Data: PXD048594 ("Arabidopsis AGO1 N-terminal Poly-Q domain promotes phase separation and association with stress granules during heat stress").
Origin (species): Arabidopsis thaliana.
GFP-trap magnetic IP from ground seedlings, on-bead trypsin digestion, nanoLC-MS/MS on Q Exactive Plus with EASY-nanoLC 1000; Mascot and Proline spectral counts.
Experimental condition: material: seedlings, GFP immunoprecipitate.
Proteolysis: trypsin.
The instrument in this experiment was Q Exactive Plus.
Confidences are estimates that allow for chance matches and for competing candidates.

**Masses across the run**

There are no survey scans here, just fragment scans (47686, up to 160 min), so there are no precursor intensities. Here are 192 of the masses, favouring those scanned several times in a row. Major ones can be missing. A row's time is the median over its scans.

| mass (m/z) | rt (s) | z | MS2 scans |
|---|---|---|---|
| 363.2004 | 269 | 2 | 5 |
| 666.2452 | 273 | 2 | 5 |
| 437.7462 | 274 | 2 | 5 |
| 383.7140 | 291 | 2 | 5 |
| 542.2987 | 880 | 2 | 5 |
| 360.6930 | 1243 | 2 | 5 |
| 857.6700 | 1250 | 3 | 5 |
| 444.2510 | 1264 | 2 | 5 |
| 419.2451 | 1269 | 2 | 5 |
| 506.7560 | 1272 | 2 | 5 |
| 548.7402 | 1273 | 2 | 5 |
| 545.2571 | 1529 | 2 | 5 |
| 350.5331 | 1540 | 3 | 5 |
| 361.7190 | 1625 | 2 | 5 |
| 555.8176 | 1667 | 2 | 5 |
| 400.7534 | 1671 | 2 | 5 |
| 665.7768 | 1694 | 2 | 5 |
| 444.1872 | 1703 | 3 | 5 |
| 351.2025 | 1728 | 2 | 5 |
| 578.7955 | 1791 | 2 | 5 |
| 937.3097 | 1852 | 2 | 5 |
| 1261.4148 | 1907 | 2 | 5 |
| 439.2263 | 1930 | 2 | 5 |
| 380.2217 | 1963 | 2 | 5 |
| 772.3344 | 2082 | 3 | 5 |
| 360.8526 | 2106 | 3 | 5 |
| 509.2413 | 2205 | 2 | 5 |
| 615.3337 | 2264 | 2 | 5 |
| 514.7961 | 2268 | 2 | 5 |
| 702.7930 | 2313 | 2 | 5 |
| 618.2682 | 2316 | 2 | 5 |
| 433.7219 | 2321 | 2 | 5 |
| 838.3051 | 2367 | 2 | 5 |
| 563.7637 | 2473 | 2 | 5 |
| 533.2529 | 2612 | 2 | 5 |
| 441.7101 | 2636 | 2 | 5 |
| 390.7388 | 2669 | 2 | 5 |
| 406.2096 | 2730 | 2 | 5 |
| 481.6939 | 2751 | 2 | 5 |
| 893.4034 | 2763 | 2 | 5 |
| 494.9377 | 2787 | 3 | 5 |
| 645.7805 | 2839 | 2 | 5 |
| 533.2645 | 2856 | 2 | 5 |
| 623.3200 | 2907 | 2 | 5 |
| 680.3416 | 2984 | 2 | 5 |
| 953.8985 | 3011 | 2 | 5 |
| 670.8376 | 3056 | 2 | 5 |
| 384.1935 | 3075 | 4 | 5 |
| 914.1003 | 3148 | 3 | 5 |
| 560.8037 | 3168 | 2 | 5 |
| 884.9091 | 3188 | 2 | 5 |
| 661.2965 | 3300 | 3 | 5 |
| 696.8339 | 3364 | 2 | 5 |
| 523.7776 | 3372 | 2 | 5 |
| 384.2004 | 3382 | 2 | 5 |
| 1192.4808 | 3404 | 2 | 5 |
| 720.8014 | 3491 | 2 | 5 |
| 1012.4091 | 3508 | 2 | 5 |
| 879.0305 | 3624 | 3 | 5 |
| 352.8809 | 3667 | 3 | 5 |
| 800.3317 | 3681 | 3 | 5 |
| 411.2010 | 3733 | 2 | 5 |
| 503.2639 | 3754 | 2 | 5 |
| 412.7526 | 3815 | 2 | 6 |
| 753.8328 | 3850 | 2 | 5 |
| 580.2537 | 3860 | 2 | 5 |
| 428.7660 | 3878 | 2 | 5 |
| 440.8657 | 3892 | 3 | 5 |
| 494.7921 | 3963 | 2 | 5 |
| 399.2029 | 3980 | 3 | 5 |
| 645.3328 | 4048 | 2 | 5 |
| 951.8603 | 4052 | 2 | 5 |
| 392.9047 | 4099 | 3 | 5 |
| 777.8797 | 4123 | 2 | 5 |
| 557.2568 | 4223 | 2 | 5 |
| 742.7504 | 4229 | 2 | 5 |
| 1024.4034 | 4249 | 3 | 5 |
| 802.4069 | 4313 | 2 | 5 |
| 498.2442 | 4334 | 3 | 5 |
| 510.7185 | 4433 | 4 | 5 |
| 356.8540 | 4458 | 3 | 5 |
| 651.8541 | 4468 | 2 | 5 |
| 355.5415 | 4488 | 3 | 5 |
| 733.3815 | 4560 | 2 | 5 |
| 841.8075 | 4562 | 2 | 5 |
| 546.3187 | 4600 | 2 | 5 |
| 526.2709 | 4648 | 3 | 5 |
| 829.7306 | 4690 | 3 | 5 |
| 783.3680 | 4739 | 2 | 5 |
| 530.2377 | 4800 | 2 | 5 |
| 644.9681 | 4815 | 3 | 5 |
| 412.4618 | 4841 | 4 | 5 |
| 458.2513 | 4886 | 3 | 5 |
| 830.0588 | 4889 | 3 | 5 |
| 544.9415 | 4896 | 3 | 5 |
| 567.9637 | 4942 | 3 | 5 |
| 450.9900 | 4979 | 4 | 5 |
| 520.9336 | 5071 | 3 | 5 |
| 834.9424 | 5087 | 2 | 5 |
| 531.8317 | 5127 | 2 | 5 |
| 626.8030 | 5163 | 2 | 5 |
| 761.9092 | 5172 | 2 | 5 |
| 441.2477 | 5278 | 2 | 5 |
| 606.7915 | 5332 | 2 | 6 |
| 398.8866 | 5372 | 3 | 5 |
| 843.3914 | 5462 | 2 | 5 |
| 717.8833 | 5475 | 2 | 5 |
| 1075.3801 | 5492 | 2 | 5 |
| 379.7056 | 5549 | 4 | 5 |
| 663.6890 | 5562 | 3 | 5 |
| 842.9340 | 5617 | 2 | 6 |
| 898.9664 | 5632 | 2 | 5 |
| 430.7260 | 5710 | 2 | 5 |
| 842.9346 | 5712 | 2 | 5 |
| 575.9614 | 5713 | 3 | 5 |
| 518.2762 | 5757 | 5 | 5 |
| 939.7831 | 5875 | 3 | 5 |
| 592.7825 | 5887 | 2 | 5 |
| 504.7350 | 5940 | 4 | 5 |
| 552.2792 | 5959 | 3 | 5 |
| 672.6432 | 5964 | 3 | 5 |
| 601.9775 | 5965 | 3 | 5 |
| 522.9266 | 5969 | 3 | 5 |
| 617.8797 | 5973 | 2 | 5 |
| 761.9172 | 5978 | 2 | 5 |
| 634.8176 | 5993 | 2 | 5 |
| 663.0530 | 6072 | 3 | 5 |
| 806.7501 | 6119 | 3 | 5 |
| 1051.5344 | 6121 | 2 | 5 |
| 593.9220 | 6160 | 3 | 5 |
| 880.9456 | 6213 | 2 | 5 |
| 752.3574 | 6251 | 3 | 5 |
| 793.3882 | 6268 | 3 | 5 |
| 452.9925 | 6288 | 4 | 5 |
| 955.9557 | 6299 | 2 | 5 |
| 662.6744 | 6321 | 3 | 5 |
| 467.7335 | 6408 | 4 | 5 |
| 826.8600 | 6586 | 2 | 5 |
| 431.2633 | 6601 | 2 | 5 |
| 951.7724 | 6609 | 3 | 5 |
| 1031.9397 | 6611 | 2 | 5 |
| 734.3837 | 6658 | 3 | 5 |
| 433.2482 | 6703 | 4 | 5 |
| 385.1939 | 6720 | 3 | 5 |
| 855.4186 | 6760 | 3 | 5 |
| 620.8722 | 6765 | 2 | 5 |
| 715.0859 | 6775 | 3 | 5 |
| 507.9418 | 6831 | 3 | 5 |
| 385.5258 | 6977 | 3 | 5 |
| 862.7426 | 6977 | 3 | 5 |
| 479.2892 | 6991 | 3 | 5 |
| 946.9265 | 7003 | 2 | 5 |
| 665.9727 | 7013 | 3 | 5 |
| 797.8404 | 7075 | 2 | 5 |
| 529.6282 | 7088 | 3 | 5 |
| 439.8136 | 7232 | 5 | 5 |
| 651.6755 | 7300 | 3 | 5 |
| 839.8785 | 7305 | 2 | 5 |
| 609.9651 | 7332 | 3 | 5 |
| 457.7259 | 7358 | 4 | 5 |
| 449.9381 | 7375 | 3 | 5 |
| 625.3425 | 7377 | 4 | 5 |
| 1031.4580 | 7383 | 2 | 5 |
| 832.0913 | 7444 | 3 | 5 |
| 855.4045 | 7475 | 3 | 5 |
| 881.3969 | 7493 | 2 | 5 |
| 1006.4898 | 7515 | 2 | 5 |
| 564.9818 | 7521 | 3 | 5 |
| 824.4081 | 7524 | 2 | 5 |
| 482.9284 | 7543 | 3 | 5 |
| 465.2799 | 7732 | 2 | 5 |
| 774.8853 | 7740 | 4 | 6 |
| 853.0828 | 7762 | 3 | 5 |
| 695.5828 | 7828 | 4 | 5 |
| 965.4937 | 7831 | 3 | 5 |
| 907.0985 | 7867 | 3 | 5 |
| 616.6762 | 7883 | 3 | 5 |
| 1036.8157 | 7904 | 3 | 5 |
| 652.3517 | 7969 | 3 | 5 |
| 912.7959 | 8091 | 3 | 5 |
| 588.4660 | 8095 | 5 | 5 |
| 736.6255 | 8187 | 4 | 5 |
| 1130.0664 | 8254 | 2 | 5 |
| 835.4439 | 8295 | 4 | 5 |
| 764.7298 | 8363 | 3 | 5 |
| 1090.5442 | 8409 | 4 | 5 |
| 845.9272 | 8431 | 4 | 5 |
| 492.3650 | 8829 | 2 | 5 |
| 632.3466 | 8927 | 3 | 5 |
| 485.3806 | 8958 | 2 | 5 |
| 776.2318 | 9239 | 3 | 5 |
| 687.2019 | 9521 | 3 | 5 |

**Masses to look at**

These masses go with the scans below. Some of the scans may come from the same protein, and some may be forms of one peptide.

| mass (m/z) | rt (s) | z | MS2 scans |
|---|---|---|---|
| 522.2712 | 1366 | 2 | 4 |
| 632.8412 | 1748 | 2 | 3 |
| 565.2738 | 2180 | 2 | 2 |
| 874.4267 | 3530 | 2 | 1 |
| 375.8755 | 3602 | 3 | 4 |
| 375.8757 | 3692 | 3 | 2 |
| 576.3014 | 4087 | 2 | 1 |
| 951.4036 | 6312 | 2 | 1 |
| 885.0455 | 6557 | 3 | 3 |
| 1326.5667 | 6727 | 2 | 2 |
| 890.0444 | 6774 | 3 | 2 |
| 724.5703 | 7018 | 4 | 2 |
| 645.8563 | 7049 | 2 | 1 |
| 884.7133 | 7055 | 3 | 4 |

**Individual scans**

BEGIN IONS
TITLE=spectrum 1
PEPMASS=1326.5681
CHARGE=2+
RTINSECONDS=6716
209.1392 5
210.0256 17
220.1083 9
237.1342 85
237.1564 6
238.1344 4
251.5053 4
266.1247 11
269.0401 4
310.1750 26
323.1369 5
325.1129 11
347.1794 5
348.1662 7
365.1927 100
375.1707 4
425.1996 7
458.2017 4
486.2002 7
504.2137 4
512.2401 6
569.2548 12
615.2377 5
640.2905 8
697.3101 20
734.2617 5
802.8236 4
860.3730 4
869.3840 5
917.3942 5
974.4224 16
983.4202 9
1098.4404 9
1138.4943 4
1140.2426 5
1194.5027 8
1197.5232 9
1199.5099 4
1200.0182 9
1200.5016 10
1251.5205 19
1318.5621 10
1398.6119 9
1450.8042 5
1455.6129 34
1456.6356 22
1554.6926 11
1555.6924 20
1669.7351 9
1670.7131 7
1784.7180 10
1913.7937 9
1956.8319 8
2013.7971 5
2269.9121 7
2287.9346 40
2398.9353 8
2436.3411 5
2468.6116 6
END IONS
Explained peaks: 310.1750 (y2+ +YK), 425.1996 (y3+ +D), 512.2401 (y4+ +S), 569.2548 (y5+ +G), 640.2905 (y6+ +A), 697.3101 (y7+ +G), 860.3730 (y8+ +Y), 917.3942 (y9+ +G), 974.4224 (y10+ +G), 1194.5027 (y12+ +GY), 1251.5205 (y13+ +G), 1398.6119 (y14+ +F), 1455.6129 (y15+ +G), 1554.6926 (y16+ +V), 1669.7351 (y17+ +D), 1784.7180 (y18+ +D), 1913.7937 (y19+ +E), 2287.9346 (y22+ +PNY), 237.1342 (b2+ +VH), 365.1927 (b3+ +Q), 983.4202 (b8+), 1098.4404 (b9+ +D), 1197.5232 (b10+ +V), 2269.9121 (y22-H2O+), 2398.9353 (y23-NH3+), 1199.5099 (y23-H2O++), 347.1794 (b3-H2O+), 348.1662 (b3-NH3+), 209.1392 (a2+), 266.1247 (int. HQ), 734.2617 (int. PNYEDD), 1200.0182 (y23-H2O++ 13C), 1555.6924 (y16+ 13C)
Assignment: VHQPNYEDDVGFGGYGGYGAGSDYK
Chance of being right: 99%
Source protein: Oleosin 20.3 kDa (OL2, Q42431)

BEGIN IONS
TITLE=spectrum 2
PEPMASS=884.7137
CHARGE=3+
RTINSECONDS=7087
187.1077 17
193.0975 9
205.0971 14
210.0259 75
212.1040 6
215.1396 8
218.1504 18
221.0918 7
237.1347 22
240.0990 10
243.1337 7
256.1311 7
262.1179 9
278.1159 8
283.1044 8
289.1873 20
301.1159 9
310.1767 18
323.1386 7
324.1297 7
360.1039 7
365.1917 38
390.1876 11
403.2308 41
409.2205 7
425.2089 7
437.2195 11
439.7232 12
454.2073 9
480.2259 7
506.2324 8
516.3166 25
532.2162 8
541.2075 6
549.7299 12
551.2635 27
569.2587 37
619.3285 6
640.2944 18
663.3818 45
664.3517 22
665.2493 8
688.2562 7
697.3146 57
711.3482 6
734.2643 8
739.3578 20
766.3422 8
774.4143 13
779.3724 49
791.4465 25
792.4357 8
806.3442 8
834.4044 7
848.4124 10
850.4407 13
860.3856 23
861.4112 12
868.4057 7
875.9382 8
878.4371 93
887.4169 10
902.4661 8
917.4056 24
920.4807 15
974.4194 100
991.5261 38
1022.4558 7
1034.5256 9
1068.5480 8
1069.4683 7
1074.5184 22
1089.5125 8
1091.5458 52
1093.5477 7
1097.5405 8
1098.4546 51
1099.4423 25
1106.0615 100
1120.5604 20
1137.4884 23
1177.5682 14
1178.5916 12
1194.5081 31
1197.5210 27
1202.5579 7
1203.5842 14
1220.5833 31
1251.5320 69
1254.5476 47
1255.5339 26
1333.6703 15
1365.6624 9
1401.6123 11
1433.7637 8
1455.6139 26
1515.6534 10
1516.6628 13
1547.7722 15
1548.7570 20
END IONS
The same neutral mass as scan 1, in a different charge state, but 6 min later. Recurring here: that scan's y6+, y7+, y8+, y9+, y10+, y12+, y13+ and y15+.
Explained peaks: 310.1767 (y2+ +YK), 425.2089 (y3+ +D), 569.2587 (y5+ +GS), 640.2944 (y6+ +A), 697.3146 (y7+ +G), 860.3856 (y8+ +Y), 917.4056 (y9+ +G), 974.4194 (y10+ +G), 1137.4884 (y11+ +Y), 1194.5081 (y12+ +G), 1251.5320 (y13+ +G), 1455.6139 (y15+ +GF), 237.1347 (b2+ +VH), 365.1917 (b3+ +Q), 739.3578 (b6+ +PNY), 868.4057 (b7+ +E), 1098.4546 (b9+ +DD), 549.7299 (b9++), 1197.5210 (b10+ +V), 1254.5476 (b11+ +G), 1401.6123 (b12+ +F), 1515.6534 (b14+ +GG), 541.2075 (b9-NH3++), 262.1179 (int. GFG), 278.1159 (int. GGY), 360.1039 (int. EDD), 734.2643 (int. PNYEDD), 1516.6628 (b14+ 13C)
Assignment: VHQPNYEDDVGFGGYGGYGAGSDYK
Chance of being right: 99%
Source protein: Oleosin 20.3 kDa (OL2, Q42431)

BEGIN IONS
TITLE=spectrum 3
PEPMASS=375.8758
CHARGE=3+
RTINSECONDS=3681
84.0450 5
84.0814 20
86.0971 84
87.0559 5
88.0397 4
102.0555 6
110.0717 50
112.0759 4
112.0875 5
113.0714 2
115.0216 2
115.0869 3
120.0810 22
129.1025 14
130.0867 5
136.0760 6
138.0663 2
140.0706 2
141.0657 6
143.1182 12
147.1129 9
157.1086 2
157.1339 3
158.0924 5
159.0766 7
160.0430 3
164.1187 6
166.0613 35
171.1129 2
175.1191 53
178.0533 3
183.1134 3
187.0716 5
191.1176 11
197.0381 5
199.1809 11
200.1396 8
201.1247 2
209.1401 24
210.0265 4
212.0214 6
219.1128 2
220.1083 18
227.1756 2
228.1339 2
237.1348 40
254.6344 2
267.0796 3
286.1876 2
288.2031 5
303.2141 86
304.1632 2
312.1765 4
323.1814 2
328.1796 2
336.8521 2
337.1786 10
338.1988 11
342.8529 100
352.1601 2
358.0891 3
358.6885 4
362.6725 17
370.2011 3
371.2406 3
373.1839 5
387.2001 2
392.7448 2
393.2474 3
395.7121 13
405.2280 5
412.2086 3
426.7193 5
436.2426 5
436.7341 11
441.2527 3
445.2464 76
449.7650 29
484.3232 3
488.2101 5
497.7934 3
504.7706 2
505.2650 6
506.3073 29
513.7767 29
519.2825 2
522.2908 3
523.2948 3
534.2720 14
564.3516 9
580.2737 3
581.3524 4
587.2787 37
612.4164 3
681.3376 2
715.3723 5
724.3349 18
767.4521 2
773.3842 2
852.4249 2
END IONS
Explained peaks: 175.1191 (y1+ +R), 303.2141 (y2+ +K), 338.1988 (y5++ +RTD), 395.7121 (y6++ +D), 445.2464 (y7++ +V), 513.7767 (y8++ +H), 342.8529 (y8+++), 237.1348 (b2+ +VH), 412.2086 (b7++), 157.1086 (y1-H2O+), 158.0924 (y1-NH3+), 286.1876 (y2-NH3+), 773.3842 (y6-NH3+), 387.2001 (y6-NH3++), 436.2426 (y7-H2O++), 436.7341 (y7-NH3++), 504.7706 (y8-H2O++), 505.2650 (y8-NH3++), 209.1401 (a2+), 370.2011 (precursor-NH3+++), 352.1601 (int. HVD), 373.1839 (int. DRT), 488.2101 (int. DRTD), 84.0814 (imm K-NH3), 88.0397 (imm D), 110.0717 (imm H), 112.0875 (imm R-NH3)
Assignment: VHVDRTDKR
Chance of being right: 99%
Source protein: Oleosin 20.3 kDa (OL2, Q42431)

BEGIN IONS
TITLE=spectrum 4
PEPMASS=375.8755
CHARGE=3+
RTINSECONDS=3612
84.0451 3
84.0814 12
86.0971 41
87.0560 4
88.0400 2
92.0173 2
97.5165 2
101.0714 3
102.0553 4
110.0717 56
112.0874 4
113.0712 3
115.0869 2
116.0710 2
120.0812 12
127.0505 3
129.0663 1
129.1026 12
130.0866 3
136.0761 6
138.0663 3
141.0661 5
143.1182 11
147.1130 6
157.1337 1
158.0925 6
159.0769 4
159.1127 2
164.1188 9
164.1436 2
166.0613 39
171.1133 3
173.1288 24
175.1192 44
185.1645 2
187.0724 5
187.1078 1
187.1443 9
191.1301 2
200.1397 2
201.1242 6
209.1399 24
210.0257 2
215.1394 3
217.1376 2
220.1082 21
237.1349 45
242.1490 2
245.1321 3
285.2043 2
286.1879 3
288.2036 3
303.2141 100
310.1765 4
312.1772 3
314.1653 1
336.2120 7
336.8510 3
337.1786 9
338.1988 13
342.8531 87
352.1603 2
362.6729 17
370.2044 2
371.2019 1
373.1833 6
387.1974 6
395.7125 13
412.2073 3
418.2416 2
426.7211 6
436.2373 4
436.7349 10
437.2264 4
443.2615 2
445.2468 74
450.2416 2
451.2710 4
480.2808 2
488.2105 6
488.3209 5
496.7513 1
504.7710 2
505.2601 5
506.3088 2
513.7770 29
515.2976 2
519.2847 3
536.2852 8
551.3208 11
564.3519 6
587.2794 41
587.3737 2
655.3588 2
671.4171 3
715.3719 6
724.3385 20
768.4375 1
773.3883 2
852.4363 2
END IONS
Same precursor as scan 3. The peaks in common include that scan's b7++, y1+, y2+, y5++, y6++, y7++, y8++ and y8+++.
Explained peaks: 175.1192 (y1+ +R), 303.2141 (y2+ +K), 418.2416 (y3+ +D), 519.2847 (y4+ +T), 338.1988 (y5++ +R), 395.7125 (y6++ +D), 445.2468 (y7++ +V), 513.7770 (y8++ +H), 342.8531 (y8+++), 237.1349 (b2+ +VH), 412.2073 (b7++), 158.0925 (y1-NH3+), 285.2043 (y2-H2O+), 286.1879 (y2-NH3+), 773.3883 (y6-NH3+), 387.1974 (y6-NH3++), 436.2373 (y7-H2O++), 436.7349 (y7-NH3++), 504.7710 (y8-H2O++), 505.2601 (y8-NH3++), 209.1399 (a2+), 370.2044 (precursor-NH3+++), 352.1603 (int. HVD), 371.2019 (int. VDR), 373.1833 (int. DRT), 488.2105 (int. DRTD), 84.0814 (imm K-NH3), 88.0400 (imm D), 110.0717 (imm H), 112.0874 (imm R-NH3)
Assignment: VHVDRTDKR
Chance of being right: 99%
Source protein: Oleosin 20.3 kDa (OL2, Q42431)

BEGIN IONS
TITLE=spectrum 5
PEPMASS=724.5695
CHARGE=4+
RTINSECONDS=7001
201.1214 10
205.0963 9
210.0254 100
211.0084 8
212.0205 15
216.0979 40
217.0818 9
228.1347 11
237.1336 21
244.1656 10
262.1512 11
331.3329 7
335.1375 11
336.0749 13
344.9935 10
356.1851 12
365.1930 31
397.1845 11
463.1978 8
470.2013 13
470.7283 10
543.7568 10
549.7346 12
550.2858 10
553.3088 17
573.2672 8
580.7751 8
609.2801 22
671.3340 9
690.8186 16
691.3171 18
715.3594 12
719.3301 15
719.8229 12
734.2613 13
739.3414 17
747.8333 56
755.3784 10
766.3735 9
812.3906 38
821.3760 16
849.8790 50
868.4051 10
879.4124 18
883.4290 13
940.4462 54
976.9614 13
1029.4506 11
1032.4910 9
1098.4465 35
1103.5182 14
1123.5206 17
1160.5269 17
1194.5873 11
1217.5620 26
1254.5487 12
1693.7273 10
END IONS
Relative to scan 1, this peptide measures about 243.13 Da heavier. The peaks in common include scan 1's b2+, b3+ and b9+. Shifted by that mass: that scan's y2+ to 553.3088 (y4+ here), y4+ to 755.3784 (y6+ here), y5+ to 812.3906 (y7+ here), y6+ to 883.4290 (y8+ here), y7+ to 940.4462 (y9+ here).
Explained peaks: 262.1512 (y2+ +SR), 553.3088 (y4+ +YK), 755.3784 (y6+ +SD), 812.3906 (y7+ +G), 883.4290 (y8+ +A), 940.4462 (y9+ +G), 470.7283 (y9++), 1103.5182 (y10+ +Y), 1160.5269 (y11+ +G), 580.7751 (y11++), 1217.5620 (y12+ +G), 609.2801 (y12++), 690.8186 (y13++ +Y), 719.3301 (y14++ +G), 747.8333 (y15++ +G), 821.3760 (y16++ +F), 849.8790 (y17++ +G), 237.1336 (b2+ +VH), 365.1930 (b3+ +Q), 739.3414 (b6+ +PNY), 868.4051 (b7+ +E), 1098.4465 (b9+ +DD), 549.7346 (b9++), 1254.5487 (b11+ +VG), 543.7568 (y10-NH3++), 205.0963 (int. GF), 216.0979 (int. AGS), 335.1375 (int. GGYG), 734.2613 (int. PNYEDD), 691.3171 (y13++ 13C)
Assignment: VHQPNYEDDVGFGGYGGYGAGSDYKSR
Chance of being right: 99%
Source protein: Oleosin 20.3 kDa (OL2, Q42431)

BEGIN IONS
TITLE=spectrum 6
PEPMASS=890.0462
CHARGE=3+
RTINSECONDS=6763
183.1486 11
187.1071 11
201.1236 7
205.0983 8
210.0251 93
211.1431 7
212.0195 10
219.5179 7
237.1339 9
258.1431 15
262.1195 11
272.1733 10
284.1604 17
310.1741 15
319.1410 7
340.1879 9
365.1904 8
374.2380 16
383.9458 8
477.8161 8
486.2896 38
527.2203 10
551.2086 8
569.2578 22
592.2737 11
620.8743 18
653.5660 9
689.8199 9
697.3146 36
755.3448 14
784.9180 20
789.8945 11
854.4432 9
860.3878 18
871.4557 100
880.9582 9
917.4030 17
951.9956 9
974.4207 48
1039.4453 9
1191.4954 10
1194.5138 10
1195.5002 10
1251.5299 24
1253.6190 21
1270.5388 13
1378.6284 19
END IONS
Compared with scan 1, the neutral mass is about 16.00 Da heavier. Shared peaks include that scan's y2+, y5+, y7+, y8+, y9+, y10+, y12+ and y13+.
Explained peaks: 310.1741 (y2+ +YK), 569.2578 (y5+ +GSD), 697.3146 (y7+ +GA), 860.3878 (y8+ +Y), 917.4030 (y9+ +G), 974.4207 (y10+ +G), 1194.5138 (y12+ +GY), 1251.5299 (y13+ +G), 237.1339 (b2+ +VH), 365.1904 (b3+ +Q), 592.2737 (b5+ +P[Oxidation]N), 755.3448 (b6+ +Y), 1270.5388 (b11+), 1195.5002 (b10-H2O+), 262.1195 (int. GFG), 319.1410 (int. GFGG)
Assignment: VHQP[Oxidation]NYEDDVGFGGYGGYGAGSDYK
Chance of being right: 70%
Source protein: Oleosin 20.3 kDa (OL2, Q42431), if the peptide is right

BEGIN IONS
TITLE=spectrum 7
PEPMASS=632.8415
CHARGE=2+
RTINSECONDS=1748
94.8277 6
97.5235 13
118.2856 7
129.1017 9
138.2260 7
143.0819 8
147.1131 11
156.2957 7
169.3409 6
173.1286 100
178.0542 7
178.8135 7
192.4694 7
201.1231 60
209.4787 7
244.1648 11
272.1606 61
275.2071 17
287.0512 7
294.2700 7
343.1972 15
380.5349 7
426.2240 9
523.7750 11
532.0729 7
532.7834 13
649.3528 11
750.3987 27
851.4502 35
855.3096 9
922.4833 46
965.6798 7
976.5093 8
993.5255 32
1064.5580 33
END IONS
Explained peaks: 147.1131 (y1+ +K), 275.2071 (y2+ +K), 649.3528 (y6+), 750.3987 (y7+ +T), 851.4502 (y8+ +T), 426.2240 (y8++), 922.4833 (y9+ +A), 993.5255 (y10+ +A), 1064.5580 (y11+ +A), 532.7834 (y11++), 201.1231 (b2+ +SL), 272.1606 (b3+ +A), 343.1972 (b4+ +A), 129.1017 (y1-H2O+), 523.7750 (y11-H2O++), 173.1286 (a2+), 244.1648 (a3+), 143.0819 (int. AA)
Assignment: SLAAATTTSADKK
Chance of being right: 99%
Source protein: Non-specific lipid-transfer protein 8 (LTP8, Q9ZPW9)

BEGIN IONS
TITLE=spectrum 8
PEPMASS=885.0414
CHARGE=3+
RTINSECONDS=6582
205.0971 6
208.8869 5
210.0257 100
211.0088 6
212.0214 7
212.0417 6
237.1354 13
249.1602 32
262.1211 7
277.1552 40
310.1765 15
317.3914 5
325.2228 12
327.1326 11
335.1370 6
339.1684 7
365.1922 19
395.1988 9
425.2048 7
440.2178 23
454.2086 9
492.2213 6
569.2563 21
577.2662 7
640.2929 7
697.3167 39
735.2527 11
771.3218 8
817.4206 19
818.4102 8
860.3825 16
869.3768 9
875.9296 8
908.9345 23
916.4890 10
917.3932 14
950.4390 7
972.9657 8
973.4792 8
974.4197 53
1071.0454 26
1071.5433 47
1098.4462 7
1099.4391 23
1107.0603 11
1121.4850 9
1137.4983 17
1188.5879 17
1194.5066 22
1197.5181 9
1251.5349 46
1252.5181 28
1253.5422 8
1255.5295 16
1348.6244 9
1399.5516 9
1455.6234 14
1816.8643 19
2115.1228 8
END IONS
Against scan 1, this peptide measures about 0.98 Da heavier. The peaks in common include that scan's y6+, y7+, y8+, y9+, y10+, y12+, y13+ and y15+. Moved by the same mass: scan 1's b9+ to 1099.4391.
Explained peaks: 310.1765 (y2+ +YK), 425.2048 (y3+ +D), 569.2563 (y5+ +GS), 640.2929 (y6+ +A), 697.3167 (y7+ +G), 860.3825 (y8+ +Y), 917.3932 (y9+ +G), 974.4197 (y10+ +G), 1137.4983 (y11+ +Y), 1194.5066 (y12+ +G), 1251.5349 (y13+ +G), 1455.6234 (y15+ +GF), 237.1354 (b2+ +VH), 365.1922 (b3+ +Q), 577.2662 (b5+ +PN[Deamidated]), 869.3768 (b7+ +YE), 1099.4391 (b9+ +DD), 1255.5295 (b11+ +VG), 262.1211 (int. GFG), 335.1370 (int. GGYG), 735.2527 (int. PN[Deamidated]YEDD)
Assignment: VHQPN[Deamidated]YEDDVGFGGYGGYGAGSDYK
Chance of being right: 95%
Source protein: Oleosin 20.3 kDa (OL2, Q42431)

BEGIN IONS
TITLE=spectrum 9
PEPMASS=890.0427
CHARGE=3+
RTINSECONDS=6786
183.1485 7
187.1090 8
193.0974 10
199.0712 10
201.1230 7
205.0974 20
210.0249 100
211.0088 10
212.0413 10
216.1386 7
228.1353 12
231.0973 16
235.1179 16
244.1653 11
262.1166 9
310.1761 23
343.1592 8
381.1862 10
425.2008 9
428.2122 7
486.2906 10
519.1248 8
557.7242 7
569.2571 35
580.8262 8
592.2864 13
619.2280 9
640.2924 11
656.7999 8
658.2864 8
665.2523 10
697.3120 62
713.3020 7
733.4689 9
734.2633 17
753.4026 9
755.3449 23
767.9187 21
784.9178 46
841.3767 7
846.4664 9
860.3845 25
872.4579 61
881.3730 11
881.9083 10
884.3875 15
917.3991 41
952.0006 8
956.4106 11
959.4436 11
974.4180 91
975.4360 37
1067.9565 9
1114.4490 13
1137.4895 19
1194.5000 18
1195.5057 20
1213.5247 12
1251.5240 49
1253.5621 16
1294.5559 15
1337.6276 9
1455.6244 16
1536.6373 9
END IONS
Relative to scan 1, the neutral mass is about 15.98 Da heavier. Recurring here: that scan's y6+, y7+, y8+, y9+, y10+, y12+, y13+ and y15+. Shifted by that mass: that scan's b3+ to 381.1862, b9+ to 1114.4490, b10+ to 1213.5247.
Explained peaks: 310.1761 (y2+ +YK), 425.2008 (y3+ +D), 569.2571 (y5+ +GS), 640.2924 (y6+ +A), 697.3120 (y7+ +G), 860.3845 (y8+ +Y), 917.3991 (y9+ +G), 974.4180 (y10+ +G), 1137.4895 (y11+ +Y), 1194.5000 (y12+ +G), 1251.5240 (y13+ +G), 1455.6244 (y15+ +GF), 381.1862 (b3+ +VH[Oxidation]Q), 592.2864 (b5+ +PN), 755.3449 (b6+ +Y), 884.3875 (b7+ +E), 1114.4490 (b9+ +DD), 557.7242 (b9++), 1213.5247 (b10+ +V), 956.4106 (y10-H2O+), 235.1179 (b2-H2O+), 1195.5057 (b10-H2O+), 205.0974 (int. GF), 262.1166 (int. GFG), 734.2633 (int. PNYEDD)
Assignment: VH[Oxidation]QPNYEDDVGFGGYGGYGAGSDYK
Chance of being right: 70%
Source protein: Oleosin 20.3 kDa (OL2, Q42431), if the peptide is right

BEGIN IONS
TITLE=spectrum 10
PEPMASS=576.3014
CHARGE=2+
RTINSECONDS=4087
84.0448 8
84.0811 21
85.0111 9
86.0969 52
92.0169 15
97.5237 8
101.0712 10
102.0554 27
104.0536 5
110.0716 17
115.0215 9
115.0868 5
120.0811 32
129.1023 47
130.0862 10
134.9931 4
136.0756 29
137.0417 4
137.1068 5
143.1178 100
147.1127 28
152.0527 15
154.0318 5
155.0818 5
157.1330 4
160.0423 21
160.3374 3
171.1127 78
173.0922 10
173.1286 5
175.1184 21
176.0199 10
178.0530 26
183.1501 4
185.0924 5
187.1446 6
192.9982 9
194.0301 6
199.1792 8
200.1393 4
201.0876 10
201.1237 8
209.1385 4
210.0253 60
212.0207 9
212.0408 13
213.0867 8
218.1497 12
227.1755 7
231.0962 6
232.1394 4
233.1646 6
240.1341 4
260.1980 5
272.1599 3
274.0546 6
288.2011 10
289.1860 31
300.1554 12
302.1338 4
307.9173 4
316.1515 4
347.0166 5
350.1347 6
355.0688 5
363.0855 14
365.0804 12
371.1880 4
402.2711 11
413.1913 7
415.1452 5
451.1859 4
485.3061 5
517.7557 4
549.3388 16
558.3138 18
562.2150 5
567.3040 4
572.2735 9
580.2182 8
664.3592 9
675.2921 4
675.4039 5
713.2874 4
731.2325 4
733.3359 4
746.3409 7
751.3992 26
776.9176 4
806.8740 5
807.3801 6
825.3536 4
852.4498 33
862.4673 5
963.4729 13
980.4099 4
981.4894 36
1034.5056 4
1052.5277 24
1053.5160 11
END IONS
Explained peaks: 147.1127 (y1+ +K), 218.1497 (y2+ +A), 289.1860 (y3+ +A), 402.2711 (y4+ +I), 549.3388 (y5+ +F), 751.3992 (y7+ +SD), 852.4498 (y8+ +T), 981.4894 (y9+ +E), 1052.5277 (y10+ +A), 171.1127 (b2+ +VA), 300.1554 (b3+ +E), 129.1023 (y1-H2O+), 130.0862 (y1-NH3+), 200.1393 (y2-H2O+), 201.1237 (y2-NH3+), 963.4729 (y9-H2O+), 1034.5056 (y10-H2O+), 517.7557 (y10-H2O++), 143.1178 (a2+), 272.1599 (a3+), 173.0922 (int. AE-CO), 201.0876 (int. AE), 213.0867 (int. ET-H2O), 231.0962 (int. ET), 302.1338 (int. AET), 350.1347 (int. SDF), 451.1859 (int. TSDF), 84.0448 (imm E-H2O), 84.0811 (imm K-NH3), 86.0969 (imm L/I), 102.0554 (imm E), 120.0811 (imm F)
Assignment: VAETSDFIAAK
Chance of being right: 99%
Source protein: Probable choline kinase 1 (CK1, Q9M9H6)

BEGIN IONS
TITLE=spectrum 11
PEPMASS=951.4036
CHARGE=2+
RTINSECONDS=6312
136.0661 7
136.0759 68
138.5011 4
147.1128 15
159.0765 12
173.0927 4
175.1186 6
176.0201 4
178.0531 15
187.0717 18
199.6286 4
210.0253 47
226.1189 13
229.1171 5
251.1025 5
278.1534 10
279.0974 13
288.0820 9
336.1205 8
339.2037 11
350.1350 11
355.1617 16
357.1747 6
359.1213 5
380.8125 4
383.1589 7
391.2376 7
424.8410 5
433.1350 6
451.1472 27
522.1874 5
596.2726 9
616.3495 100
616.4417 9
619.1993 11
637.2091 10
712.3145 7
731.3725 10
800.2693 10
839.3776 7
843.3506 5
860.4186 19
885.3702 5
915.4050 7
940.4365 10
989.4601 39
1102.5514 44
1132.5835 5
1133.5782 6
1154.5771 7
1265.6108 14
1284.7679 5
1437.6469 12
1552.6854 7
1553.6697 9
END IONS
Explained peaks: 147.1128 (y1+ +K), 278.1534 (y2+ +M), 391.2376 (y3+ +I), 616.3495 (y5+ +PQ), 731.3725 (y6+ +D), 860.4186 (y7+ +E), 989.4601 (y8+ +E), 1102.5514 (y9+ +I), 1265.6108 (y10+ +Y), 1437.6469 (y12+ +GD), 1552.6854 (y13+ +D), 187.0717 (b2+ +GE), 350.1350 (b3+ +Y), 522.1874 (b5+ +DG), 637.2091 (b6+ +D), 800.2693 (b7+ +Y), 619.1993 (b6-H2O+), 159.0765 (a2+), 226.1189 (int. PQ), 251.1025 (int. YD-CO), 279.0974 (int. YD), 288.0820 (int. DGD), 336.1205 (int. YDG), 339.2037 (int. PQI), 451.1472 (int. YDGD), 136.0759 (imm Y)
Assignment: GEYDGDYIEEDPQIMK
Chance of being right: 90%
Source protein: Protein TPLATE (TPLATE, F4J8D3)

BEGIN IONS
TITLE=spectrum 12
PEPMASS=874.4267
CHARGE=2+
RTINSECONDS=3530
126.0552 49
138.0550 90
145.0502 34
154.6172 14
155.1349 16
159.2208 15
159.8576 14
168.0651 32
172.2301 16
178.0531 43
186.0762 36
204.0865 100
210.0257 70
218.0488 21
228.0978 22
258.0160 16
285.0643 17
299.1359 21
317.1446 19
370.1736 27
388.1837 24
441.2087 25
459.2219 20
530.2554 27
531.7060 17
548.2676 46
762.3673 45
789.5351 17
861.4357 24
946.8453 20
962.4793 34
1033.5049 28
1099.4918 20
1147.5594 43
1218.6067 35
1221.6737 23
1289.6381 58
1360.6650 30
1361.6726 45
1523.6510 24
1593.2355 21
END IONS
Explained peaks: 548.2676 (y5+), 762.3673 (y7+ +VD), 861.4357 (y8+ +V), 962.4793 (y9+ +T), 1033.5049 (y10+ +A), 1147.5594 (y11+ +N), 1218.6067 (y12+ +A), 1289.6381 (y13+ +A), 1360.6650 (y14+ +A), 317.1446 (b4+), 388.1837 (b5+ +A), 459.2219 (b6+ +A), 530.2554 (b7+ +A), 228.0978 (b3-H2O+), 299.1359 (b4-H2O+), 370.1736 (b5-H2O+), 441.2087 (b6-H2O+), 1361.6726 (y14+ 13C)
Assignment: ASSAAAAANATVVDSNAEK
Chance of being right: 99%
Source protein: Protein TPLATE (TPLATE, F4J8D3)

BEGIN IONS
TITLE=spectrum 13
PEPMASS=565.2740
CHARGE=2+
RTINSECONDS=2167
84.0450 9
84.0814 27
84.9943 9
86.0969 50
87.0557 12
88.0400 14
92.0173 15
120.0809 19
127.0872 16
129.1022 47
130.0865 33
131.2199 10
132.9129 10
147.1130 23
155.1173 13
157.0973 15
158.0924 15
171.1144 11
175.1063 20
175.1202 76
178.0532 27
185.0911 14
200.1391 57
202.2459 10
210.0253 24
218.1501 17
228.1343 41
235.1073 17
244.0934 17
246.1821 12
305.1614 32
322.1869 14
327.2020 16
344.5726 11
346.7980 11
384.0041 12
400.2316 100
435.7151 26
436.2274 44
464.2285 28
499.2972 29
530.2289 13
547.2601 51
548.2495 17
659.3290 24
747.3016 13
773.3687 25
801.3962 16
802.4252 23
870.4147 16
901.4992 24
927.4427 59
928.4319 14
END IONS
Explained peaks: 175.1202 (y1+ +R), 400.2316 (y3+ +PQ), 499.2972 (y4+ +V), 659.3290 (y5+ +C[Carbamidomethyl]), 773.3687 (y6+ +N), 870.4147 (y7+ +P), 435.7151 (y7++), 927.4427 (y8+ +G), 464.2285 (y8++), 158.0924 (y1-NH3+), 185.0911 (b2-H2O+), 175.1063 (a2+), 84.0450 (imm Q-NH3), 87.0557 (imm N)
Assignment: TTGPNC[Carbamidomethyl]VPQR
Chance of being right: 99%
Source protein: Protein EMSY-LIKE 4 (EML4, Q08A72)

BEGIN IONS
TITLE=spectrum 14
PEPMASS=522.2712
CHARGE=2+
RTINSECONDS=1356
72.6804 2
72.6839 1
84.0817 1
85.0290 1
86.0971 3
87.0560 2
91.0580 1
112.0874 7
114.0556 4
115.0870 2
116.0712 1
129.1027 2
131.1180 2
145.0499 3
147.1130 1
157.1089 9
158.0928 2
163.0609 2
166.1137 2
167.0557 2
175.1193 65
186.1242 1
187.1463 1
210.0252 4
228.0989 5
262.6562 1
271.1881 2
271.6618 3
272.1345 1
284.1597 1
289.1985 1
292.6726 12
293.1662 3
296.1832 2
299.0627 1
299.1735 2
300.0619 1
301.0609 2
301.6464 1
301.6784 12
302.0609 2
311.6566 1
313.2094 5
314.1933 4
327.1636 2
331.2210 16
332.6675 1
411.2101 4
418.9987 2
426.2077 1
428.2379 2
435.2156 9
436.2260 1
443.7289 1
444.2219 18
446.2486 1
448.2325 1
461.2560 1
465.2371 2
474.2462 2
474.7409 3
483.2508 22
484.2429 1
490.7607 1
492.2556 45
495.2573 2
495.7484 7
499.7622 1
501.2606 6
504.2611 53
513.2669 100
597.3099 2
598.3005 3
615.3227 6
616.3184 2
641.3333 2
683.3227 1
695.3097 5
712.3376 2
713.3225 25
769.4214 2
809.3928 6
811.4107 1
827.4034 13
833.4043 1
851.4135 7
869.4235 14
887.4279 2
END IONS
Explained peaks: 175.1193 (y1+ +R), 331.2210 (y2+ +R), 446.2486 (y3+ +D), 301.6784 (y4++ +R), 114.0556 (b1+ +[Acetyl]-A), 228.0989 (b2+ +N), 327.1636 (b3+ +V), 598.3005 (b5+ +DR), 713.3225 (b6+ +D), 869.4235 (b7+ +R), 435.2156 (b7++), 157.1089 (y1-H2O+), 158.0928 (y1-NH3+), 313.2094 (y2-H2O+), 314.1933 (y2-NH3+), 428.2379 (y3-H2O+), 292.6726 (y4-H2O++), 293.1662 (y4-NH3++), 695.3097 (b6-H2O+), 851.4135 (b7-H2O+), 426.2077 (b7-H2O++), 299.1735 (a3+), 513.2669 (precursor-H2O++), 272.1345 (int. DR), 87.0560 (imm N), 112.0874 (imm R-NH3)
Assignment: [Acetyl]-ANVDRDRR
Chance of being right: 99%
Source protein: Oleosin 20.3 kDa (OL2, Q42431)

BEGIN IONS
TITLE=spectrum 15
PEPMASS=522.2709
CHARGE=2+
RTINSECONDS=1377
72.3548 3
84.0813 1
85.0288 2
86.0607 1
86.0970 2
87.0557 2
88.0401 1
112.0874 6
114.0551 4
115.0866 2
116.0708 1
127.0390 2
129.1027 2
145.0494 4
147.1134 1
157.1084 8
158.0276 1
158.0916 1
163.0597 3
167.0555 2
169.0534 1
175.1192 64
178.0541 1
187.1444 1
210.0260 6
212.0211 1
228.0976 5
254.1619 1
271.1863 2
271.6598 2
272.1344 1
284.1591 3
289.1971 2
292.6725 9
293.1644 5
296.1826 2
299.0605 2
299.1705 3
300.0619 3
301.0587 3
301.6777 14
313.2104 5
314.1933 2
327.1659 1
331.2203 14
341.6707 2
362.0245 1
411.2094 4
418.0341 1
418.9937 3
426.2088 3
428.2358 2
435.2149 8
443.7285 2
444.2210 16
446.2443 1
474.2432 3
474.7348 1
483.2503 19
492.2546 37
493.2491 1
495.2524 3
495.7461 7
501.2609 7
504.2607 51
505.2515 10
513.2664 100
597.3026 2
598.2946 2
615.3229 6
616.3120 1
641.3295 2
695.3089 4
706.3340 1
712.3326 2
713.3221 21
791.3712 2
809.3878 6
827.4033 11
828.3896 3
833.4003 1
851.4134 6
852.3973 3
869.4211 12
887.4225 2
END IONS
Same precursor as scan 14 and at about the same time. Shared peaks include that scan's b5+, b6+, b7+, b7++, y1+, y2+, y3+ and y4++.
Explained peaks: 175.1192 (y1+ +R), 331.2203 (y2+ +R), 446.2443 (y3+ +D), 301.6777 (y4++ +R), 114.0551 (b1+ +[Acetyl]-A), 228.0976 (b2+ +N), 327.1659 (b3+ +V), 598.2946 (b5+ +DR), 713.3221 (b6+ +D), 869.4211 (b7+ +R), 435.2149 (b7++), 157.1084 (y1-H2O+), 158.0916 (y1-NH3+), 313.2104 (y2-H2O+), 314.1933 (y2-NH3+), 428.2358 (y3-H2O+), 292.6725 (y4-H2O++), 293.1644 (y4-NH3++), 695.3089 (b6-H2O+), 851.4134 (b7-H2O+), 852.3973 (b7-NH3+), 426.2088 (b7-H2O++), 86.0607 (a1+), 299.1705 (a3+), 513.2664 (precursor-H2O++), 272.1344 (int. DR), 87.0557 (imm N), 88.0401 (imm D), 112.0874 (imm R-NH3)
Assignment: [Acetyl]-ANVDRDRR
Chance of being right: 99%
Source protein: Oleosin 20.3 kDa (OL2, Q42431)

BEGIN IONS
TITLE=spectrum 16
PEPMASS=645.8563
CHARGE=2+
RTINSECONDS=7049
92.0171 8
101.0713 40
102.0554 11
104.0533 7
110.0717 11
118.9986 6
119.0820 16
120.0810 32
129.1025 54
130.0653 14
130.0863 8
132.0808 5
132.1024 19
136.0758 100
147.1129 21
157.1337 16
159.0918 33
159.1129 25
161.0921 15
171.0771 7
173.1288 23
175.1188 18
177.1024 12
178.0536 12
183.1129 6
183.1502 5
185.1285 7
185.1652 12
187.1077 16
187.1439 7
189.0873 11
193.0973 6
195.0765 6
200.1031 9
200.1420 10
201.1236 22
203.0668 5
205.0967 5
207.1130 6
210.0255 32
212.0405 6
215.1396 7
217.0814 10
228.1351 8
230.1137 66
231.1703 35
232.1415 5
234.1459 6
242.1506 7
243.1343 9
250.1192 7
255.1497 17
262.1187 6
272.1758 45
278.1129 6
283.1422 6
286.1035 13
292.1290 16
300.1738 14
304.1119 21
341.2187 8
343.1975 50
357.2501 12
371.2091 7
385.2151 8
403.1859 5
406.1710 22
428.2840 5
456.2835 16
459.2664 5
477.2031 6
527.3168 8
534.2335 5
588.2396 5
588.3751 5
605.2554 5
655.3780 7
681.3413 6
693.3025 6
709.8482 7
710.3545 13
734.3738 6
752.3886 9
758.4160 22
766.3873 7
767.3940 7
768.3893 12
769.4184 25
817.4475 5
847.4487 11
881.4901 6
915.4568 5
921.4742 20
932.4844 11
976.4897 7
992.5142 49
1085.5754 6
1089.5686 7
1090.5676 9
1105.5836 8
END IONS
Explained peaks: 132.1024 (y1+ +I), 231.1703 (y2+ +V), 230.1137 (b2+ +TQ), 343.1975 (b3+ +L), 456.2835 (b4+ +I), 527.3168 (b5+ +A), 655.3780 (b6+ +Q), 769.4184 (b7+ +N), 932.4844 (b8+ +Y), 341.2187 (y3-H2O+), 752.3886 (b7-NH3+), 915.4568 (b8-NH3+), 428.2840 (a4+), 406.1710 (int. QNY), 534.2335 (int. QNYQ), 101.0713 (imm Q), 136.0758 (imm Y)
Assignment: TQLIAQNYQVI
Chance of being right: 99%
Source protein: Coatomer subunit delta (At5g05010, Q93Y22)

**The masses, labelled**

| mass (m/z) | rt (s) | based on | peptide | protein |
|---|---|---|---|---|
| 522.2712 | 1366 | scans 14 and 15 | [Acetyl]-ANVDRDRR | OL2 |
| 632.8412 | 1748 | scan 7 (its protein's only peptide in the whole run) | SLAAATTTSADKK | LTP8 (rests on one peptide) |
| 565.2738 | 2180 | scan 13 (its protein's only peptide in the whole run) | TTGPNC[Carbamidomethyl]VPQR | EML4 (rests on one peptide) |
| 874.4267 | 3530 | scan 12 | ASSAAAAANATVVDSNAEK | TPLATE |
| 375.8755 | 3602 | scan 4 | VHVDRTDKR | OL2 |
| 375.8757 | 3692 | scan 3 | VHVDRTDKR | OL2 |
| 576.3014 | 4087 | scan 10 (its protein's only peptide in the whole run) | VAETSDFIAAK | CK1 (rests on one peptide) |
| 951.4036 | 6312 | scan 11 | GEYDGDYIEEDPQIMK | TPLATE |
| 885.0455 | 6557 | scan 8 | VHQPN[Deamidated]YEDDVGFGGYGGYGAGSDYK | OL2 |
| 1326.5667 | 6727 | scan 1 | VHQPNYEDDVGFGGYGGYGAGSDYK | OL2 |
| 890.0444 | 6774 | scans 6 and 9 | VH[Oxidation]QPNYEDDVGFGGYGGYGAGSDYK (uncertain) | OL2, if the peptide is right |
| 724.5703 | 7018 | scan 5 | VHQPNYEDDVGFGGYGGYGAGSDYKSR | OL2 |
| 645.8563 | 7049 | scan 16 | TQLIAQNYQVI | At5g05010 |
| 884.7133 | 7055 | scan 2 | VHQPNYEDDVGFGGYGGYGAGSDYK | OL2 |

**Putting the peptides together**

- Scans 1, 2, 3, 4, 5, 8, 14 and 15: 4 peptides of Oleosin 20.3 kDa (OL2, Q42431). These scans cover residues 2-45 of its 191 residues. Scans 6 and 9 may belong here too.
- Scans 11 and 12: 2 peptides of Protein TPLATE (TPLATE, F4J8D3). These scans cover residues 276-294 and 873-888 of its 1176 residues.